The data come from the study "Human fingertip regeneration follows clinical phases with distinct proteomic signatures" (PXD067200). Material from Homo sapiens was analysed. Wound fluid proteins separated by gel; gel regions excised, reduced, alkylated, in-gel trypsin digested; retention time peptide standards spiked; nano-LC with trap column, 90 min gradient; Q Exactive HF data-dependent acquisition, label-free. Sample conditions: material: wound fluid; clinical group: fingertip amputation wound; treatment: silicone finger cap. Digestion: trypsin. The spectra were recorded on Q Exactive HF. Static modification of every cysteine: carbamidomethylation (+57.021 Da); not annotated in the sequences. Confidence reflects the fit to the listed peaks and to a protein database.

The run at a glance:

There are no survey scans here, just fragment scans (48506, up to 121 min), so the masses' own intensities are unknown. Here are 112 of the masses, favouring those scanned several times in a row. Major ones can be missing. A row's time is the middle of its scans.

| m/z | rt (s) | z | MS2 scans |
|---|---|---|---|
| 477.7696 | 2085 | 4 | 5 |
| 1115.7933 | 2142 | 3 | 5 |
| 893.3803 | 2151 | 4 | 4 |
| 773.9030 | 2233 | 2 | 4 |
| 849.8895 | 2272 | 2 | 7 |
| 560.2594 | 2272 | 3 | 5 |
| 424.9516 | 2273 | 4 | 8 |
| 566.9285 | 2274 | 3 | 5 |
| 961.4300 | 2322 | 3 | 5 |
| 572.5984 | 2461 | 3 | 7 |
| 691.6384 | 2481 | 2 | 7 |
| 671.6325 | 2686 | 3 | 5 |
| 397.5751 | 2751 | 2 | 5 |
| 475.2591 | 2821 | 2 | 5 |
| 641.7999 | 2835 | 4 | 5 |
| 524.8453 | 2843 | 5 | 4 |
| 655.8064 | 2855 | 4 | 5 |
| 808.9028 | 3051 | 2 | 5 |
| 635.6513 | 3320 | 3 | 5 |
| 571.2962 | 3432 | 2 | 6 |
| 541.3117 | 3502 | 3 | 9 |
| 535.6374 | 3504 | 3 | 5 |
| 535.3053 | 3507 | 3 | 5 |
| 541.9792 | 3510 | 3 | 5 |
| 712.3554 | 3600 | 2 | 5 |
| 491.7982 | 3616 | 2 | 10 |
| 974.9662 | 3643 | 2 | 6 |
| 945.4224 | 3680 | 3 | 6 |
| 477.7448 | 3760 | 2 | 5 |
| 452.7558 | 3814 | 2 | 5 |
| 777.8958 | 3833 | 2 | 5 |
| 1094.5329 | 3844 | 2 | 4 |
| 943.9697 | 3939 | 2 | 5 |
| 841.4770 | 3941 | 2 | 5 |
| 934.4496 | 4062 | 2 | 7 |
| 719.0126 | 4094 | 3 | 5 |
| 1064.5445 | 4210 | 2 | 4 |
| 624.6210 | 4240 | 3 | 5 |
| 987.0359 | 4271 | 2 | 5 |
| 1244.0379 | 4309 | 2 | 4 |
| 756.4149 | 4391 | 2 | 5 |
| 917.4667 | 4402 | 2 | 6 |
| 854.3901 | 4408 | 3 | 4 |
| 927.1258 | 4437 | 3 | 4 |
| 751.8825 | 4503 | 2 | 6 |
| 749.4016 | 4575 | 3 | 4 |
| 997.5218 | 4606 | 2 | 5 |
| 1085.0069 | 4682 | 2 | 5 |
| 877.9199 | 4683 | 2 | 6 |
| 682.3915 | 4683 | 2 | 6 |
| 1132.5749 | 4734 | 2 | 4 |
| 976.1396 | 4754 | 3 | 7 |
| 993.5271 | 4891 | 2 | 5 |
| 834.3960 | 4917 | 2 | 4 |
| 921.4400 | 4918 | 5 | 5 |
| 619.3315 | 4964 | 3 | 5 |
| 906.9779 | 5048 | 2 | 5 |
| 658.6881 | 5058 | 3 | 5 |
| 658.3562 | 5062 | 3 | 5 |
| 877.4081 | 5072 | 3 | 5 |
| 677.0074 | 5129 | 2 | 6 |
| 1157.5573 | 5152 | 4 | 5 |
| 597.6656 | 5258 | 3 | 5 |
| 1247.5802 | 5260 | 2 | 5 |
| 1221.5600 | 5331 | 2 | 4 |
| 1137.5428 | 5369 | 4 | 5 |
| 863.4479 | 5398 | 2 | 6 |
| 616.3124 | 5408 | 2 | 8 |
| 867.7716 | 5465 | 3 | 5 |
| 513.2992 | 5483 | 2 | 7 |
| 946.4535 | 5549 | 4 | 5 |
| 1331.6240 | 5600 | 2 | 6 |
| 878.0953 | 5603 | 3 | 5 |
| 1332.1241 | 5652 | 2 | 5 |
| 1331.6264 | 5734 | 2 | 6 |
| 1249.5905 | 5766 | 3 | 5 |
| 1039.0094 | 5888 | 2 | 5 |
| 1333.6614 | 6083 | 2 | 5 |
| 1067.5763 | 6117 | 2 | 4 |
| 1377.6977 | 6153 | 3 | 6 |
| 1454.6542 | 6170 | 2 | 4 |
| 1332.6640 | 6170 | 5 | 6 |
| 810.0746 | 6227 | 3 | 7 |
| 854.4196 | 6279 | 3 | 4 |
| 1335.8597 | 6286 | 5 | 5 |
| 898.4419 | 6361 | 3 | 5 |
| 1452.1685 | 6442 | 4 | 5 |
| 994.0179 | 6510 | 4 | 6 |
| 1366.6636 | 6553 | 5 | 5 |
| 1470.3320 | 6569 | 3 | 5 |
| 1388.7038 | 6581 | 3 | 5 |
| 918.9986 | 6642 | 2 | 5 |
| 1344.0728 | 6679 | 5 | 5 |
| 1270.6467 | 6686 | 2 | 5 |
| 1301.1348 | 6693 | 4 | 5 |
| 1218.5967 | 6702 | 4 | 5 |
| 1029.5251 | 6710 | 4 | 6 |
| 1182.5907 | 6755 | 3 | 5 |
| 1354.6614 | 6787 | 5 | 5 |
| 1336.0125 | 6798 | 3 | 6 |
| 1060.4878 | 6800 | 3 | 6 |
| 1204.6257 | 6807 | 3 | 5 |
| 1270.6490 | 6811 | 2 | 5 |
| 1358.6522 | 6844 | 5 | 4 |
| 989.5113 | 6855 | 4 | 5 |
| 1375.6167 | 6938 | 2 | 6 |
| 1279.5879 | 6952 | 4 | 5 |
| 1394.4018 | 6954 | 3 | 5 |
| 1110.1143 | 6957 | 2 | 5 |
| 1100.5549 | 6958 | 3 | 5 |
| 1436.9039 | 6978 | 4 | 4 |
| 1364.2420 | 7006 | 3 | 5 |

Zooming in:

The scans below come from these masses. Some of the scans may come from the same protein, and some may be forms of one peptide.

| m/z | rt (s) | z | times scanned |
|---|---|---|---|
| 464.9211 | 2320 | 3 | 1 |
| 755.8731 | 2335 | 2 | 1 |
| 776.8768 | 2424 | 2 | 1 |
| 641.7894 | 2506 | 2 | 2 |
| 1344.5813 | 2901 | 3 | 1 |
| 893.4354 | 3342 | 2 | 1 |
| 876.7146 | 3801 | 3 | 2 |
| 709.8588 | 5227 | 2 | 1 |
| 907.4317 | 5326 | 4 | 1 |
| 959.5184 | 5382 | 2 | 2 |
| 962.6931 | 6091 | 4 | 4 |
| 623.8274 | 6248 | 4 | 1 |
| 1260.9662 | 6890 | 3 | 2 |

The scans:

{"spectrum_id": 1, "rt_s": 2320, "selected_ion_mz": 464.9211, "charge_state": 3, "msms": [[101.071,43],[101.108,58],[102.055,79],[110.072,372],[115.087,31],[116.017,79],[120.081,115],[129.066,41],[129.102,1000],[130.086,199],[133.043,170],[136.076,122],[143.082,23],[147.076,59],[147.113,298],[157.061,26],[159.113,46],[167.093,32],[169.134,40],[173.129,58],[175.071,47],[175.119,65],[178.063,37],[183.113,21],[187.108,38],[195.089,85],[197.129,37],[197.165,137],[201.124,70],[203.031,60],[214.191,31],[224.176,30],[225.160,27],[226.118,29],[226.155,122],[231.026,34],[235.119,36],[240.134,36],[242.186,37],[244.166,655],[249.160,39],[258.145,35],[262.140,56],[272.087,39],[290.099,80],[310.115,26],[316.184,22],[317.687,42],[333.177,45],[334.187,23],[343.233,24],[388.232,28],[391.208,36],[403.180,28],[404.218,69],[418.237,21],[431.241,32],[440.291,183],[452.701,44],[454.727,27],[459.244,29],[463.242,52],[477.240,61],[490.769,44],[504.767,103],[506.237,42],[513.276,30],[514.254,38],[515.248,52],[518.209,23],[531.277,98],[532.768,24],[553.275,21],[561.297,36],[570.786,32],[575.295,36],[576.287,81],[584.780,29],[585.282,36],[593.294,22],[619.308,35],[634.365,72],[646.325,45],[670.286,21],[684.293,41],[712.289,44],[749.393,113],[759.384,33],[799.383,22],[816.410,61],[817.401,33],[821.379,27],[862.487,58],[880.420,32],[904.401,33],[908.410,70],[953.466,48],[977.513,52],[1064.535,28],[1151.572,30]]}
What each peak is:
ion	m/z
y1 +K	147.11
y2 +P	244.17
y3 +V	343.23
y4 +P	440.29
y6 +GH	634.37
y6^2+	317.69
y7 +D	749.39
y8 +L	862.49
y9 +D	977.51
y10 +S	1064.54
y10^2+	532.77
y11 +S	1151.57
y11^2+	576.29
b2 +KI	242.19
b5 +SSD	531.28
b7 +LD	759.38
b8 +G	816.41
b9 +H	953.47
b9^2+	477.24
b11^2+ +PV	575.30
y1-H2O	129.10
y1-NH3	130.09
y2-H2O	226.16
b2-H2O	224.18
b2-NH3	225.16
b5-NH3	514.25
b8-NH3	799.38
a1	101.11
a2	214.19
p-NH3^3+	459.24
SSD-H2O internal	272.09
SSD internal	290.10
DGH internal	310.12
HPV internal	334.19
GHPV internal	391.21
ISSD internal	403.18
HPVP internal	431.24
imm(H)	110.07
Candidate: KISSDLDGHPVPK [confident]
Protein: Transketolase (TKT, P29401)

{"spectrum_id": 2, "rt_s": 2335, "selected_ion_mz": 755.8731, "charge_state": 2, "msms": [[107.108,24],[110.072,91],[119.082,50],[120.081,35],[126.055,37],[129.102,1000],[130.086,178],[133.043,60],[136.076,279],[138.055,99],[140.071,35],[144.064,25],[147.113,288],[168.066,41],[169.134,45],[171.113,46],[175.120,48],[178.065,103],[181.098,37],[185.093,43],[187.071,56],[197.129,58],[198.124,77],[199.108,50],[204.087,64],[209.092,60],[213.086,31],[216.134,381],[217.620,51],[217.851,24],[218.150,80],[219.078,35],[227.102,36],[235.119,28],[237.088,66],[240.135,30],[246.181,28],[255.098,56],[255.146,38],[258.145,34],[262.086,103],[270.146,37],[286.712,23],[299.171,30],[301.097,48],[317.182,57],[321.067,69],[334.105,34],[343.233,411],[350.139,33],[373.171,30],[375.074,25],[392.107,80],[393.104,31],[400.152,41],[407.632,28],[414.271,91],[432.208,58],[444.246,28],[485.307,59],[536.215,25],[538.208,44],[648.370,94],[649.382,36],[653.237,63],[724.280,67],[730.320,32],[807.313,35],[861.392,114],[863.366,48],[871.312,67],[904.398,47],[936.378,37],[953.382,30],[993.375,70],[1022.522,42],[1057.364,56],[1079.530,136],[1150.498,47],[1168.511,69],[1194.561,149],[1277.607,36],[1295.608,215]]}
What each peak is:
ion	m/z
y1 +K	147.11
y2 +V	246.18
y3 +P	343.23
y4 +A	414.27
y5 +A	485.31
y6 +Y	648.37
y10	1022.52
y11 +G	1079.53
y12 +D	1194.56
y13 +T	1295.61
b2 +SK	216.13
b3 +T	317.18
b4 +D	432.21
b9	863.37
b12 +YAA	1168.51
y1-H2O	129.10
y1-NH3	130.09
y13-H2O	1277.61
b2-H2O	198.12
b2-NH3	199.11
b3-H2O	299.17
b12-H2O	1150.50
PV-CO internal	169.13
PV internal	197.13
AAP internal	240.14
imm(Y)	136.08
Candidate: SKTDGGTTDYAAPVK [confident]
Protein: Immunoglobulin heavy variable 3-15 (IGHV3-15, A0A0B4J1V0)

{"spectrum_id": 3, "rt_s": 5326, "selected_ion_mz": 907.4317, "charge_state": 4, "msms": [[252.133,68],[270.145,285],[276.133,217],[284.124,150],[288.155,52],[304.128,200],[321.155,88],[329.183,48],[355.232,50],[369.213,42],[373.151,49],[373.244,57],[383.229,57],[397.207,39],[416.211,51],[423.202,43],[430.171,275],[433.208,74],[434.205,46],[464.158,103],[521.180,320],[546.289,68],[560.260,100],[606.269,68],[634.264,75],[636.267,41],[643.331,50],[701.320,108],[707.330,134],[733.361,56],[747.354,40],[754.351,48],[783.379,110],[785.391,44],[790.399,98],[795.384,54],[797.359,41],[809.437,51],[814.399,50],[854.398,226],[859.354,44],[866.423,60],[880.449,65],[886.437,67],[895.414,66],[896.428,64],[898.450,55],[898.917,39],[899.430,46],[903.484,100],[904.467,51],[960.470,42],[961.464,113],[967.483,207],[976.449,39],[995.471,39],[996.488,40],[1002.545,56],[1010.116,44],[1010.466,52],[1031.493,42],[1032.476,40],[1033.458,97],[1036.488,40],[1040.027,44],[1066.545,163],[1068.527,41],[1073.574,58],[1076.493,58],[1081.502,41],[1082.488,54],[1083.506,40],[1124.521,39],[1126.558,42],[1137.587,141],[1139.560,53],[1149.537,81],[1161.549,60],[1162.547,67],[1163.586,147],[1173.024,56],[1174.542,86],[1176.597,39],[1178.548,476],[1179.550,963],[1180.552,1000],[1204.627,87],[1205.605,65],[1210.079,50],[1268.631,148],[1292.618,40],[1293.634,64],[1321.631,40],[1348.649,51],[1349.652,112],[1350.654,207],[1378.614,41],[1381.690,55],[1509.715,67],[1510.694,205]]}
What each peak is:
ion	m/z
y3 +TM(ox)R	423.20
y4 +H	560.26
y5 +F	707.33
y6 +F	854.40
y7 +L	967.48
y8 +V	1066.55
y9 +A	1137.59
y10 +M	1268.63
y20^2+	1173.02
b3 +ISS	288.16
y5-CH4SO	643.33
y6-CH4SO	790.40
y7-CH4SO	903.48
y10-CH4SO	1204.63
b3-H2O	270.15
b4-H2O	383.23
Candidate: ISSIQATTAAGSGHPTSCCSAAEIMAVLFFHTM(ox)R [possible]
Protein: Transketolase (TKT, P29401), if the peptide is right

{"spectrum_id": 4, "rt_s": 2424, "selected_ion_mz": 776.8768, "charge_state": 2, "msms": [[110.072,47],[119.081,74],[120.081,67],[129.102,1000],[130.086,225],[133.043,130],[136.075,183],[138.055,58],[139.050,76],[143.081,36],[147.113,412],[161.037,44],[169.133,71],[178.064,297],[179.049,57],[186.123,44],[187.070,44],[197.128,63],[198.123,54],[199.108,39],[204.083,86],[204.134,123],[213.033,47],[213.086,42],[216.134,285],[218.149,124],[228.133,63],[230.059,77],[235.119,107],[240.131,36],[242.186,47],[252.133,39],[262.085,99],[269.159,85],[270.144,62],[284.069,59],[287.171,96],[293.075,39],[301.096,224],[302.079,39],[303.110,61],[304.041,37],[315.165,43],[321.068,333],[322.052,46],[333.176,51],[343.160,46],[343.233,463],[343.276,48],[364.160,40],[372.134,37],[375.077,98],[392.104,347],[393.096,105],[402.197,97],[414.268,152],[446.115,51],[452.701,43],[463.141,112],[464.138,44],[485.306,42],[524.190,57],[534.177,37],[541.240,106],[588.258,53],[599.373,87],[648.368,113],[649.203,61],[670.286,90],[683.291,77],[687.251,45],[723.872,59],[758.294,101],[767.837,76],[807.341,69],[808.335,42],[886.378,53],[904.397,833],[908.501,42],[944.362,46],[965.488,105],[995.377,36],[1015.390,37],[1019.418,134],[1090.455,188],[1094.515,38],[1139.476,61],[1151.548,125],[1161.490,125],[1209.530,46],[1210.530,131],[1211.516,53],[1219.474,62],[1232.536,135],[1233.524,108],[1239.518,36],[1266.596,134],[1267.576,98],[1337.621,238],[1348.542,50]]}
What each peak is: none
Candidate: unidentified

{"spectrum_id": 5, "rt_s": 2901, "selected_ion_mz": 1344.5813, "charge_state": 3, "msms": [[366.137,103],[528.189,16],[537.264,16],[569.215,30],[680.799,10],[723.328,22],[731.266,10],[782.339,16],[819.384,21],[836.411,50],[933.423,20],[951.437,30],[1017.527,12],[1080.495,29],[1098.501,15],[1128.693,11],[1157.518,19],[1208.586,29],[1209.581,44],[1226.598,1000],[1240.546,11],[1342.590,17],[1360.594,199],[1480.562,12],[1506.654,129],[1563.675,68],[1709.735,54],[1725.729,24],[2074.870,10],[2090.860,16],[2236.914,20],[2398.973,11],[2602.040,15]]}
What each peak is:
ion	m/z
y18	2236.91
y28^2+	1725.73
b10	1226.60
y17-NH3	2090.86
b10-H2O	1208.59
b10-NH3	1209.58
Candidate: LEEAHRAQQYYFDAAEAEAWM(ox)SEQELYMMSEEK selected as M+2 [unlikely] or LEEAHRAQQYYFDAAEAEAWMSEQELYM(ox)MSEEK selected as M+2 [unlikely] or LEEAHRAQQYYFDAAEAEAWMSEQELYMM(ox)SEEK selected as M+2 [unlikely]
The doubt is over which residue is modified.
Protein: Spectrin beta chain, non-erythrocytic 1 (SPTBN1, Q01082), if the peptide is right

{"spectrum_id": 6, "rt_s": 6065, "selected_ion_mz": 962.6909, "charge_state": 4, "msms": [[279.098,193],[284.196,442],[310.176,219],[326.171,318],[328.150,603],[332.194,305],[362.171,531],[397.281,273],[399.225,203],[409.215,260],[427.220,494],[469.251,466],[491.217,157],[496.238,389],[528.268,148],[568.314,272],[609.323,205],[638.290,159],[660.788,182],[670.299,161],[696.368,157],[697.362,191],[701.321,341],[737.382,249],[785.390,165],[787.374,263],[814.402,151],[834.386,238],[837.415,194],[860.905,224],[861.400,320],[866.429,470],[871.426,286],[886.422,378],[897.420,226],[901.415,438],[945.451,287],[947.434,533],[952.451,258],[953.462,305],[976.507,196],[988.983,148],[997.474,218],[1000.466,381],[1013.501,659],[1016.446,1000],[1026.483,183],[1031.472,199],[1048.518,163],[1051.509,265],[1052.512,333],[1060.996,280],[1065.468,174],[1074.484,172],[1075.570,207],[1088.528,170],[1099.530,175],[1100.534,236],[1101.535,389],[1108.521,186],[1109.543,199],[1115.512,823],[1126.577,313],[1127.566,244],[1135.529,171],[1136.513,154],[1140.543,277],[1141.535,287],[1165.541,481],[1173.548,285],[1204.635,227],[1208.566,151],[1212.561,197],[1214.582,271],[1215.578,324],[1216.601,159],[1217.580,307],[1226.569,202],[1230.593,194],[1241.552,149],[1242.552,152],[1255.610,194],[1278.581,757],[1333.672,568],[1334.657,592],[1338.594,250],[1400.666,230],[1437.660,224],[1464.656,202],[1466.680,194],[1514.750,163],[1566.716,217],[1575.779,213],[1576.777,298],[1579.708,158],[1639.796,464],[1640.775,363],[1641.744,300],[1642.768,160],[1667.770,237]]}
What each peak is: none
Candidate: no reliable match

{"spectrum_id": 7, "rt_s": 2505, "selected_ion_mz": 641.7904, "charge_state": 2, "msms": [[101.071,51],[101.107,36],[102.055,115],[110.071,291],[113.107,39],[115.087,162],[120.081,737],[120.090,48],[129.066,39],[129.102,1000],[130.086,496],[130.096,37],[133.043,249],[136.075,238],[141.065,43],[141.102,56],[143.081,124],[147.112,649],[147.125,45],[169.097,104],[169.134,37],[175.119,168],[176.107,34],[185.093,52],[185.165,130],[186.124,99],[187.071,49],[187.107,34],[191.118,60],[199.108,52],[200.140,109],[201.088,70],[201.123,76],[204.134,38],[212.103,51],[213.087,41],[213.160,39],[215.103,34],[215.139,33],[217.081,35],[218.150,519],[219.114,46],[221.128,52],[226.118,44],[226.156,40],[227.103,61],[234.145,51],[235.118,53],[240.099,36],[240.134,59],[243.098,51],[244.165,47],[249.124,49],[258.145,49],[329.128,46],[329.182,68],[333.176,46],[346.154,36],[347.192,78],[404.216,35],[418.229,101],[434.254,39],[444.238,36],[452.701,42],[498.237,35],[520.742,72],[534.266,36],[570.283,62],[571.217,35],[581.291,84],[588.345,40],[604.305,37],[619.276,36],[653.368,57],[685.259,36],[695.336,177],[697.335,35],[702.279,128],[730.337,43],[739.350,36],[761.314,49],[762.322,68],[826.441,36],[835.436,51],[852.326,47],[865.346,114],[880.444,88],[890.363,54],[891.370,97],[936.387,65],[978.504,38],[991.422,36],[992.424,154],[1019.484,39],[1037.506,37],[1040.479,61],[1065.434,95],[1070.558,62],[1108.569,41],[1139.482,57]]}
What each peak is:
ion	m/z
y1 +K	147.11
y2 +A	218.15
y3 +E	347.19
y7	880.44
y8 +C	1040.48
y8^2+	520.74
y9^2+ +V	570.28
b2 +(fo)-DV	243.10
b7	936.39
b8 +E	1065.43
y1-H2O	129.10
y1-NH3	130.09
y2-H2O	200.14
y2-NH3	201.12
y3-H2O	329.18
a2	215.10
KNYQ internal	534.27
imm(Q)	101.07
imm(K)	101.11
imm(E)	102.06
imm(C(cam))	133.04
imm(Y)	136.08
Candidate: (fo)-DVCKNYQEAK [probable]
Protein: Albumin (ALB, P02769, Bos taurus), a common contaminant

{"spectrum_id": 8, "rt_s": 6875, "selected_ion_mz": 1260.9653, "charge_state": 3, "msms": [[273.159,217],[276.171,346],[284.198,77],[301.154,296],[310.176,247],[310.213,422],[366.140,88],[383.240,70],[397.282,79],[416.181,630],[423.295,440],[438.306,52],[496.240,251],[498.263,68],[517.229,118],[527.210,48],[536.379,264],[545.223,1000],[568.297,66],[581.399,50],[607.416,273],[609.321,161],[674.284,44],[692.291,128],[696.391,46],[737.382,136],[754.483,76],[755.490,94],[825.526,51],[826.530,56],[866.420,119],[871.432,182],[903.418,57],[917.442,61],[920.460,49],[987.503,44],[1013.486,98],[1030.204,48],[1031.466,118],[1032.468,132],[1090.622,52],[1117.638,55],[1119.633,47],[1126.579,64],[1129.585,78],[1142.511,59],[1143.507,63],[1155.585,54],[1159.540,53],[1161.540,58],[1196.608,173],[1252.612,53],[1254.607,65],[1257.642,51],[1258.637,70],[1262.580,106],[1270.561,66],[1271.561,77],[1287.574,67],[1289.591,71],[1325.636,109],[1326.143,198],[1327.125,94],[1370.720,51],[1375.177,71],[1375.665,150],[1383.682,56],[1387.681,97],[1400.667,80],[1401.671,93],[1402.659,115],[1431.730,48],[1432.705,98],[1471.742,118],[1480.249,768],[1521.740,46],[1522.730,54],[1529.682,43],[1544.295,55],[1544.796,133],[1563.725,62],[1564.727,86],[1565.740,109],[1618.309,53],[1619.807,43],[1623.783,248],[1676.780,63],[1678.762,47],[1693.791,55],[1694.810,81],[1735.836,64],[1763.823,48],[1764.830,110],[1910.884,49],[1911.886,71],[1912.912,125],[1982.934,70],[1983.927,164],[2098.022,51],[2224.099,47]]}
What each peak is: none
Candidate: unassigned

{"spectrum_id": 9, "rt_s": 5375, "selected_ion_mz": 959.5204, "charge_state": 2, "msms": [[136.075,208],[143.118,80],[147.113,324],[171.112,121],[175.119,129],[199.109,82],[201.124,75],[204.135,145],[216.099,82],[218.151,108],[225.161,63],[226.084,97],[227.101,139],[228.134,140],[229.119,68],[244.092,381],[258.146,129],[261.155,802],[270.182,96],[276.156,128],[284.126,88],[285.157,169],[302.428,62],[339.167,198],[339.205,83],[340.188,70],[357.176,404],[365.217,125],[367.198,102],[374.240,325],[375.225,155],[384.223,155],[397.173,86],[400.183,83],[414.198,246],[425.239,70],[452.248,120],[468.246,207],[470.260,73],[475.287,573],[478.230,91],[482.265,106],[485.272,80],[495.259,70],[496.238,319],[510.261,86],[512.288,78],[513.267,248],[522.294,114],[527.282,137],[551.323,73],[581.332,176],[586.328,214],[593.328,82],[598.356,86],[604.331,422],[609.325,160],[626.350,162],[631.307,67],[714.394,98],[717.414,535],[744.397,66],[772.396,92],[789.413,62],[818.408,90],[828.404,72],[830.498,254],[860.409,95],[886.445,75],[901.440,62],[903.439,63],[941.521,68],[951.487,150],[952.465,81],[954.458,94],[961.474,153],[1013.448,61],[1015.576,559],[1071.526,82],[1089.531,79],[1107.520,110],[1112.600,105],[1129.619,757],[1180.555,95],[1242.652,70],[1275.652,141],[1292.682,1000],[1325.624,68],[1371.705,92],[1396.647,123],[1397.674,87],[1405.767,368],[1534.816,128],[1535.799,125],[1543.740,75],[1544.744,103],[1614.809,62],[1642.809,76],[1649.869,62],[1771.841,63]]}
What each peak is:
ion	m/z
y1 +K	147.11
y2 +G	204.14
y3 +G	261.16
y4 +I	374.24
y5 +T	475.29
y6 +E	604.33
y7 +L	717.41
y8 +I	830.50
y10 +GQ	1015.58
y11 +N	1129.62
y12 +Y	1292.68
y13 +L	1405.77
y14 +E	1534.82
b3 +VGL	270.18
b4 +N	384.22
b5 +E	513.27
b6 +L	626.35
b7 +Y	789.41
y9-NH3	941.52
y11-NH3	1112.60
y12-NH3	1275.65
b4-NH3	367.20
b5-H2O	495.26
b5-NH3	496.24
b6-NH3	609.33
a5	485.27
a6	598.36
GL-CO internal	143.12
GL internal	171.11
NE-CO internal	216.10
NE-H2O internal	226.08
LN internal	228.13
NE internal	244.09
GLN internal	285.16
LNE-H2O internal	339.17
LNE internal	357.18
GLNE internal	414.20
LNEL internal	470.26
imm(Y)	136.08
Candidate: VGLNELYNGQILETIGGK [confident]
Protein: Periostin (POSTN, Q15063)

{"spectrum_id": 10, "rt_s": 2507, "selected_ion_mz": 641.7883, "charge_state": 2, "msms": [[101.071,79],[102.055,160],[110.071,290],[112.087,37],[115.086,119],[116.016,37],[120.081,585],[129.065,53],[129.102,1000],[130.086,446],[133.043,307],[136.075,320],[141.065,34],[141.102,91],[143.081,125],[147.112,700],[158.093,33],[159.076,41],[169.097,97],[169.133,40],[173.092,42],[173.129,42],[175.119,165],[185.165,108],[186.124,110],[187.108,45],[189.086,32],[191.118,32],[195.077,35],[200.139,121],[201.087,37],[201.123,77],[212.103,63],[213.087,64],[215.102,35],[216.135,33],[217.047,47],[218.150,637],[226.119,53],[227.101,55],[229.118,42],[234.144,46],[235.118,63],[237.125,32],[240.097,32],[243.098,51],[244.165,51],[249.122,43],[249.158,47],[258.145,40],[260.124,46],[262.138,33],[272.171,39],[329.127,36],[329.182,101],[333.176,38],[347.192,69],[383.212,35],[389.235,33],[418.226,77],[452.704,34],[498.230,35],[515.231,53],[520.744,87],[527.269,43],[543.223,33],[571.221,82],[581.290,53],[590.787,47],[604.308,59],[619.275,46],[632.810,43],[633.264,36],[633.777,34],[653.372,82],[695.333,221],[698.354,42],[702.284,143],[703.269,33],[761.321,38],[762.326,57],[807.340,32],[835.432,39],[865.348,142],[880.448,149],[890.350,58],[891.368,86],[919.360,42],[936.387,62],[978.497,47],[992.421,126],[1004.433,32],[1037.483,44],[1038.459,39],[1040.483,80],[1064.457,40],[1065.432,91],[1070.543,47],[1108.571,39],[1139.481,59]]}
Same precursor as scan 7 and at about the same time. Recurring here: that scan's b7, b8, y1, y2, y3, y7, y8 and y8^2+.
What each peak is:
ion	m/z
y1 +K	147.11
y2 +A	218.15
y3 +E	347.19
y7	880.45
y8 +C	1040.48
y8^2+	520.74
b2 +(fo)-DV	243.10
b7	936.39
b8 +E	1065.43
y1-H2O	129.10
y1-NH3	130.09
y2-H2O	200.14
y2-NH3	201.12
y3-H2O	329.18
b7-NH3	919.36
a2	215.10
imm(Q)	101.07
imm(E)	102.06
imm(C(cam))	133.04
imm(Y)	136.08
Candidate: (fo)-DVCKNYQEAK [probable]
Protein: Albumin (ALB, P02769, Bos taurus), a common contaminant

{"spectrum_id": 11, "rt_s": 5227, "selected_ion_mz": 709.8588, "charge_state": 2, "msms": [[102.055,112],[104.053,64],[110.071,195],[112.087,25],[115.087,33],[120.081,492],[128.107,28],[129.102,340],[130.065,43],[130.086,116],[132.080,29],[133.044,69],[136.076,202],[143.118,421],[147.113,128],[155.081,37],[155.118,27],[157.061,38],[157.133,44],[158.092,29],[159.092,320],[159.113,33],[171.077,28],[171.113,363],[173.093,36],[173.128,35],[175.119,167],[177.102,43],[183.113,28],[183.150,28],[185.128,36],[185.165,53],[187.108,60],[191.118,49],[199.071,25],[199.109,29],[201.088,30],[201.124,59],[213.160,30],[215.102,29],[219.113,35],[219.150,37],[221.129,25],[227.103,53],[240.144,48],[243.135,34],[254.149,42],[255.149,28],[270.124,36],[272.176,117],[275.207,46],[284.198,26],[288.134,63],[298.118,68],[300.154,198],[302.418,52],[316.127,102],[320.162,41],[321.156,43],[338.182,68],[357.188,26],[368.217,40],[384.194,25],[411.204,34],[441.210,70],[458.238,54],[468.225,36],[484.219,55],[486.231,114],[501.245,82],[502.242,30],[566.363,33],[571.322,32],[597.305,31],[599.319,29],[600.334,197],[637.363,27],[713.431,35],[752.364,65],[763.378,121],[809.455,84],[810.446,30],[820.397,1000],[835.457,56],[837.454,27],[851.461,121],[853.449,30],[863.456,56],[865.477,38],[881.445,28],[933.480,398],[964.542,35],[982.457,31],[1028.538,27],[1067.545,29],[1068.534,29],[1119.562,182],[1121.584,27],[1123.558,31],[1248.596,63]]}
What each peak is: none
Candidate: no peptide assigned

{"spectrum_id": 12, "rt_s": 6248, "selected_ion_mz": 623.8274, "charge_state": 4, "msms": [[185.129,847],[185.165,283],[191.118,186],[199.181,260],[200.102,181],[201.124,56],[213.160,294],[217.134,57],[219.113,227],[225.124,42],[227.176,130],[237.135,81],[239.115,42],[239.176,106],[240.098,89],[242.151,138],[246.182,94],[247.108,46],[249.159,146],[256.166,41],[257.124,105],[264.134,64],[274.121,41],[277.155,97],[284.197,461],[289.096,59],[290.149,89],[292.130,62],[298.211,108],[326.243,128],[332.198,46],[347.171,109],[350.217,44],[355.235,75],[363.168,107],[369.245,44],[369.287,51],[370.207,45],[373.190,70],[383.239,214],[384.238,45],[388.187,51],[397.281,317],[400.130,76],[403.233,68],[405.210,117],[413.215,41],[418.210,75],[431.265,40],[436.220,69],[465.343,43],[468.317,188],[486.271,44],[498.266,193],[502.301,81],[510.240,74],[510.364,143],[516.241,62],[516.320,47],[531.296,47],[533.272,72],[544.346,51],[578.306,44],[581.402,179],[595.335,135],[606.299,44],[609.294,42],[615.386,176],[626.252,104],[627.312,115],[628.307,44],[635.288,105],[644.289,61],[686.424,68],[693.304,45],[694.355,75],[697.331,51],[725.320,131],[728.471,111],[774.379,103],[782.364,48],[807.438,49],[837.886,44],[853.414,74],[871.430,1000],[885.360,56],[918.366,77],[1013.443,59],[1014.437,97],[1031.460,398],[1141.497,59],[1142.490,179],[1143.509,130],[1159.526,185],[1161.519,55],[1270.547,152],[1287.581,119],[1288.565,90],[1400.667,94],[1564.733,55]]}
What each peak is:
ion	m/z
y2 +VK	246.18
y3 +H	383.24
y5 +DE	627.31
y6 +F	774.38
y7 +P	871.43
y7^2+	436.22
y8 +C	1031.46
y8^2+	516.24
y9 +Q	1159.53
y10 +Q	1287.58
y10^2+	644.29
y11 +L	1400.67
y12^2+ +Y	782.36
y5-H2O	609.29
y7-H2O	853.41
y8-H2O	1013.44
y8-NH3	1014.44
y9-H2O	1141.50
y9-NH3	1142.49
y10-NH3	1270.55
y10-H2O^2+	635.29
y13-NH3^2+	837.89
LIA internal	298.21
LVL internal	326.24
IAF internal	332.20
FSQ internal	363.17
LQQ internal	370.21
VLIA internal	397.28
QYLQ internal	533.27
Candidate: GLVLIAFSQYLQQCPFDEHVK [probable]
Protein: Albumin (ALB, P02769, Bos taurus), a common contaminant

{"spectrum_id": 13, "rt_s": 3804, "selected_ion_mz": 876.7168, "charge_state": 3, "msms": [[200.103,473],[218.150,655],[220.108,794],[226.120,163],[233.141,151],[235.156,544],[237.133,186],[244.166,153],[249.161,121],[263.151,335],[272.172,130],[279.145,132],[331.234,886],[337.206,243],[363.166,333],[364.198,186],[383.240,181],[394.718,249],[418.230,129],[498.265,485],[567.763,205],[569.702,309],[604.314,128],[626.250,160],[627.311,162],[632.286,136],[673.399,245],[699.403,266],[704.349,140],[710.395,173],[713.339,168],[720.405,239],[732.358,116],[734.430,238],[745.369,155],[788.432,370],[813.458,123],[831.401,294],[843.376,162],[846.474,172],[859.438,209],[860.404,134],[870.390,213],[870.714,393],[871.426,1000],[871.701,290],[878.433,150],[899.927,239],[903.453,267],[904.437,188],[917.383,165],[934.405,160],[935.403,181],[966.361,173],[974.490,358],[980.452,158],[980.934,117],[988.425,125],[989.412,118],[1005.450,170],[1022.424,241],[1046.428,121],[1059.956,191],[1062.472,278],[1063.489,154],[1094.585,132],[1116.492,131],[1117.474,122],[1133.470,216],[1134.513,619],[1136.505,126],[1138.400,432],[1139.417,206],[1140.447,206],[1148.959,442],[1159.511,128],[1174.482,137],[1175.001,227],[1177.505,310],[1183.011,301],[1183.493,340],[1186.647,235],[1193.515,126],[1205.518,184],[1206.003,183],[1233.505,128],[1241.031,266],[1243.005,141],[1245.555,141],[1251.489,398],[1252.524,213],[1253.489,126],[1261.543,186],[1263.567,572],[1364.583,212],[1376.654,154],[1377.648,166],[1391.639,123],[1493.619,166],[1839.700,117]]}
What each peak is: none
Candidate: not identified

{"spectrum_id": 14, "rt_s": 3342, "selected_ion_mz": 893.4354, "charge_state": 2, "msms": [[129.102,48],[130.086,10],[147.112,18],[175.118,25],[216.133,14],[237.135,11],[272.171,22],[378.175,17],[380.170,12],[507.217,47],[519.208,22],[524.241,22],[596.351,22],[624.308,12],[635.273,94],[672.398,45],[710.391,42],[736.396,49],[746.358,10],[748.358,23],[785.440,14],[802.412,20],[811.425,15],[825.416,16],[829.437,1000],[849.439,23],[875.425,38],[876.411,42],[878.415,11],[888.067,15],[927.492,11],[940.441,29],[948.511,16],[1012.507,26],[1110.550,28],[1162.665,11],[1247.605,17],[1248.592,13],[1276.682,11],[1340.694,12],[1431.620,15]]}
What each peak is:
ion	m/z
y1 +K	147.11
y7	849.44
y8 +Y	1012.51
y11 +NTL	1340.69
y1-H2O	129.10
y1-NH3	130.09
y8-CH4SO	948.51
y11-CH4SO	1276.68
Candidate: DDSKNTLYLQM(ox)NSLK [probable]
Protein: Immunoglobulin heavy variable 3-15 (IGHV3-15, A0A0B4J1V0)

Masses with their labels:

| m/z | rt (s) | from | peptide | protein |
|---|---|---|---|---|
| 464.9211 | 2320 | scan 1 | KISSDLDGHPVPK | TKT |
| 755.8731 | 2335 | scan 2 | SKTDGGTTDYAAPVK | IGHV3-15 |
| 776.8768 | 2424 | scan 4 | unassigned | - |
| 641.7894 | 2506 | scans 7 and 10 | (fo)-DVCKNYQEAK | ALB of Bos taurus, a contaminant |
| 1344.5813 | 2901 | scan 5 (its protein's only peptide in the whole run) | LEEAHRAQQYYFDAAEAEAWM(ox)SEQELYMMSEEK selected as M+2 (only a guess) | SPTBN1, if the peptide is right (rests on one peptide) |
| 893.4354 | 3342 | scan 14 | DDSKNTLYLQM(ox)NSLK | IGHV3-15 |
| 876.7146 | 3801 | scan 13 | unassigned | - |
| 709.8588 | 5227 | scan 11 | unassigned | - |
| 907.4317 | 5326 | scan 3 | ISSIQATTAAGSGHPTSCCSAAEIMAVLFFHTM(ox)R (only a guess) | TKT, if the peptide is right |
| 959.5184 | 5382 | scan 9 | VGLNELYNGQILETIGGK | POSTN |
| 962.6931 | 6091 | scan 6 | unassigned | - |
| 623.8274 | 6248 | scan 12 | GLVLIAFSQYLQQCPFDEHVK | ALB of Bos taurus, a contaminant |
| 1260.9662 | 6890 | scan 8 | unassigned | - |

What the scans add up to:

- Scans 2 and 14: 2 peptides of Immunoglobulin heavy variable 3-15 (IGHV3-15, A0A0B4J1V0). These scans cover residues 72-86 and 94-108 of its 119 residues.
- Scans 7, 10 and 12: 2 peptides of Albumin (ALB, P02769, Bos taurus), a common contaminant. These scans cover residues 45-65 and 337-346 of its 607 residues.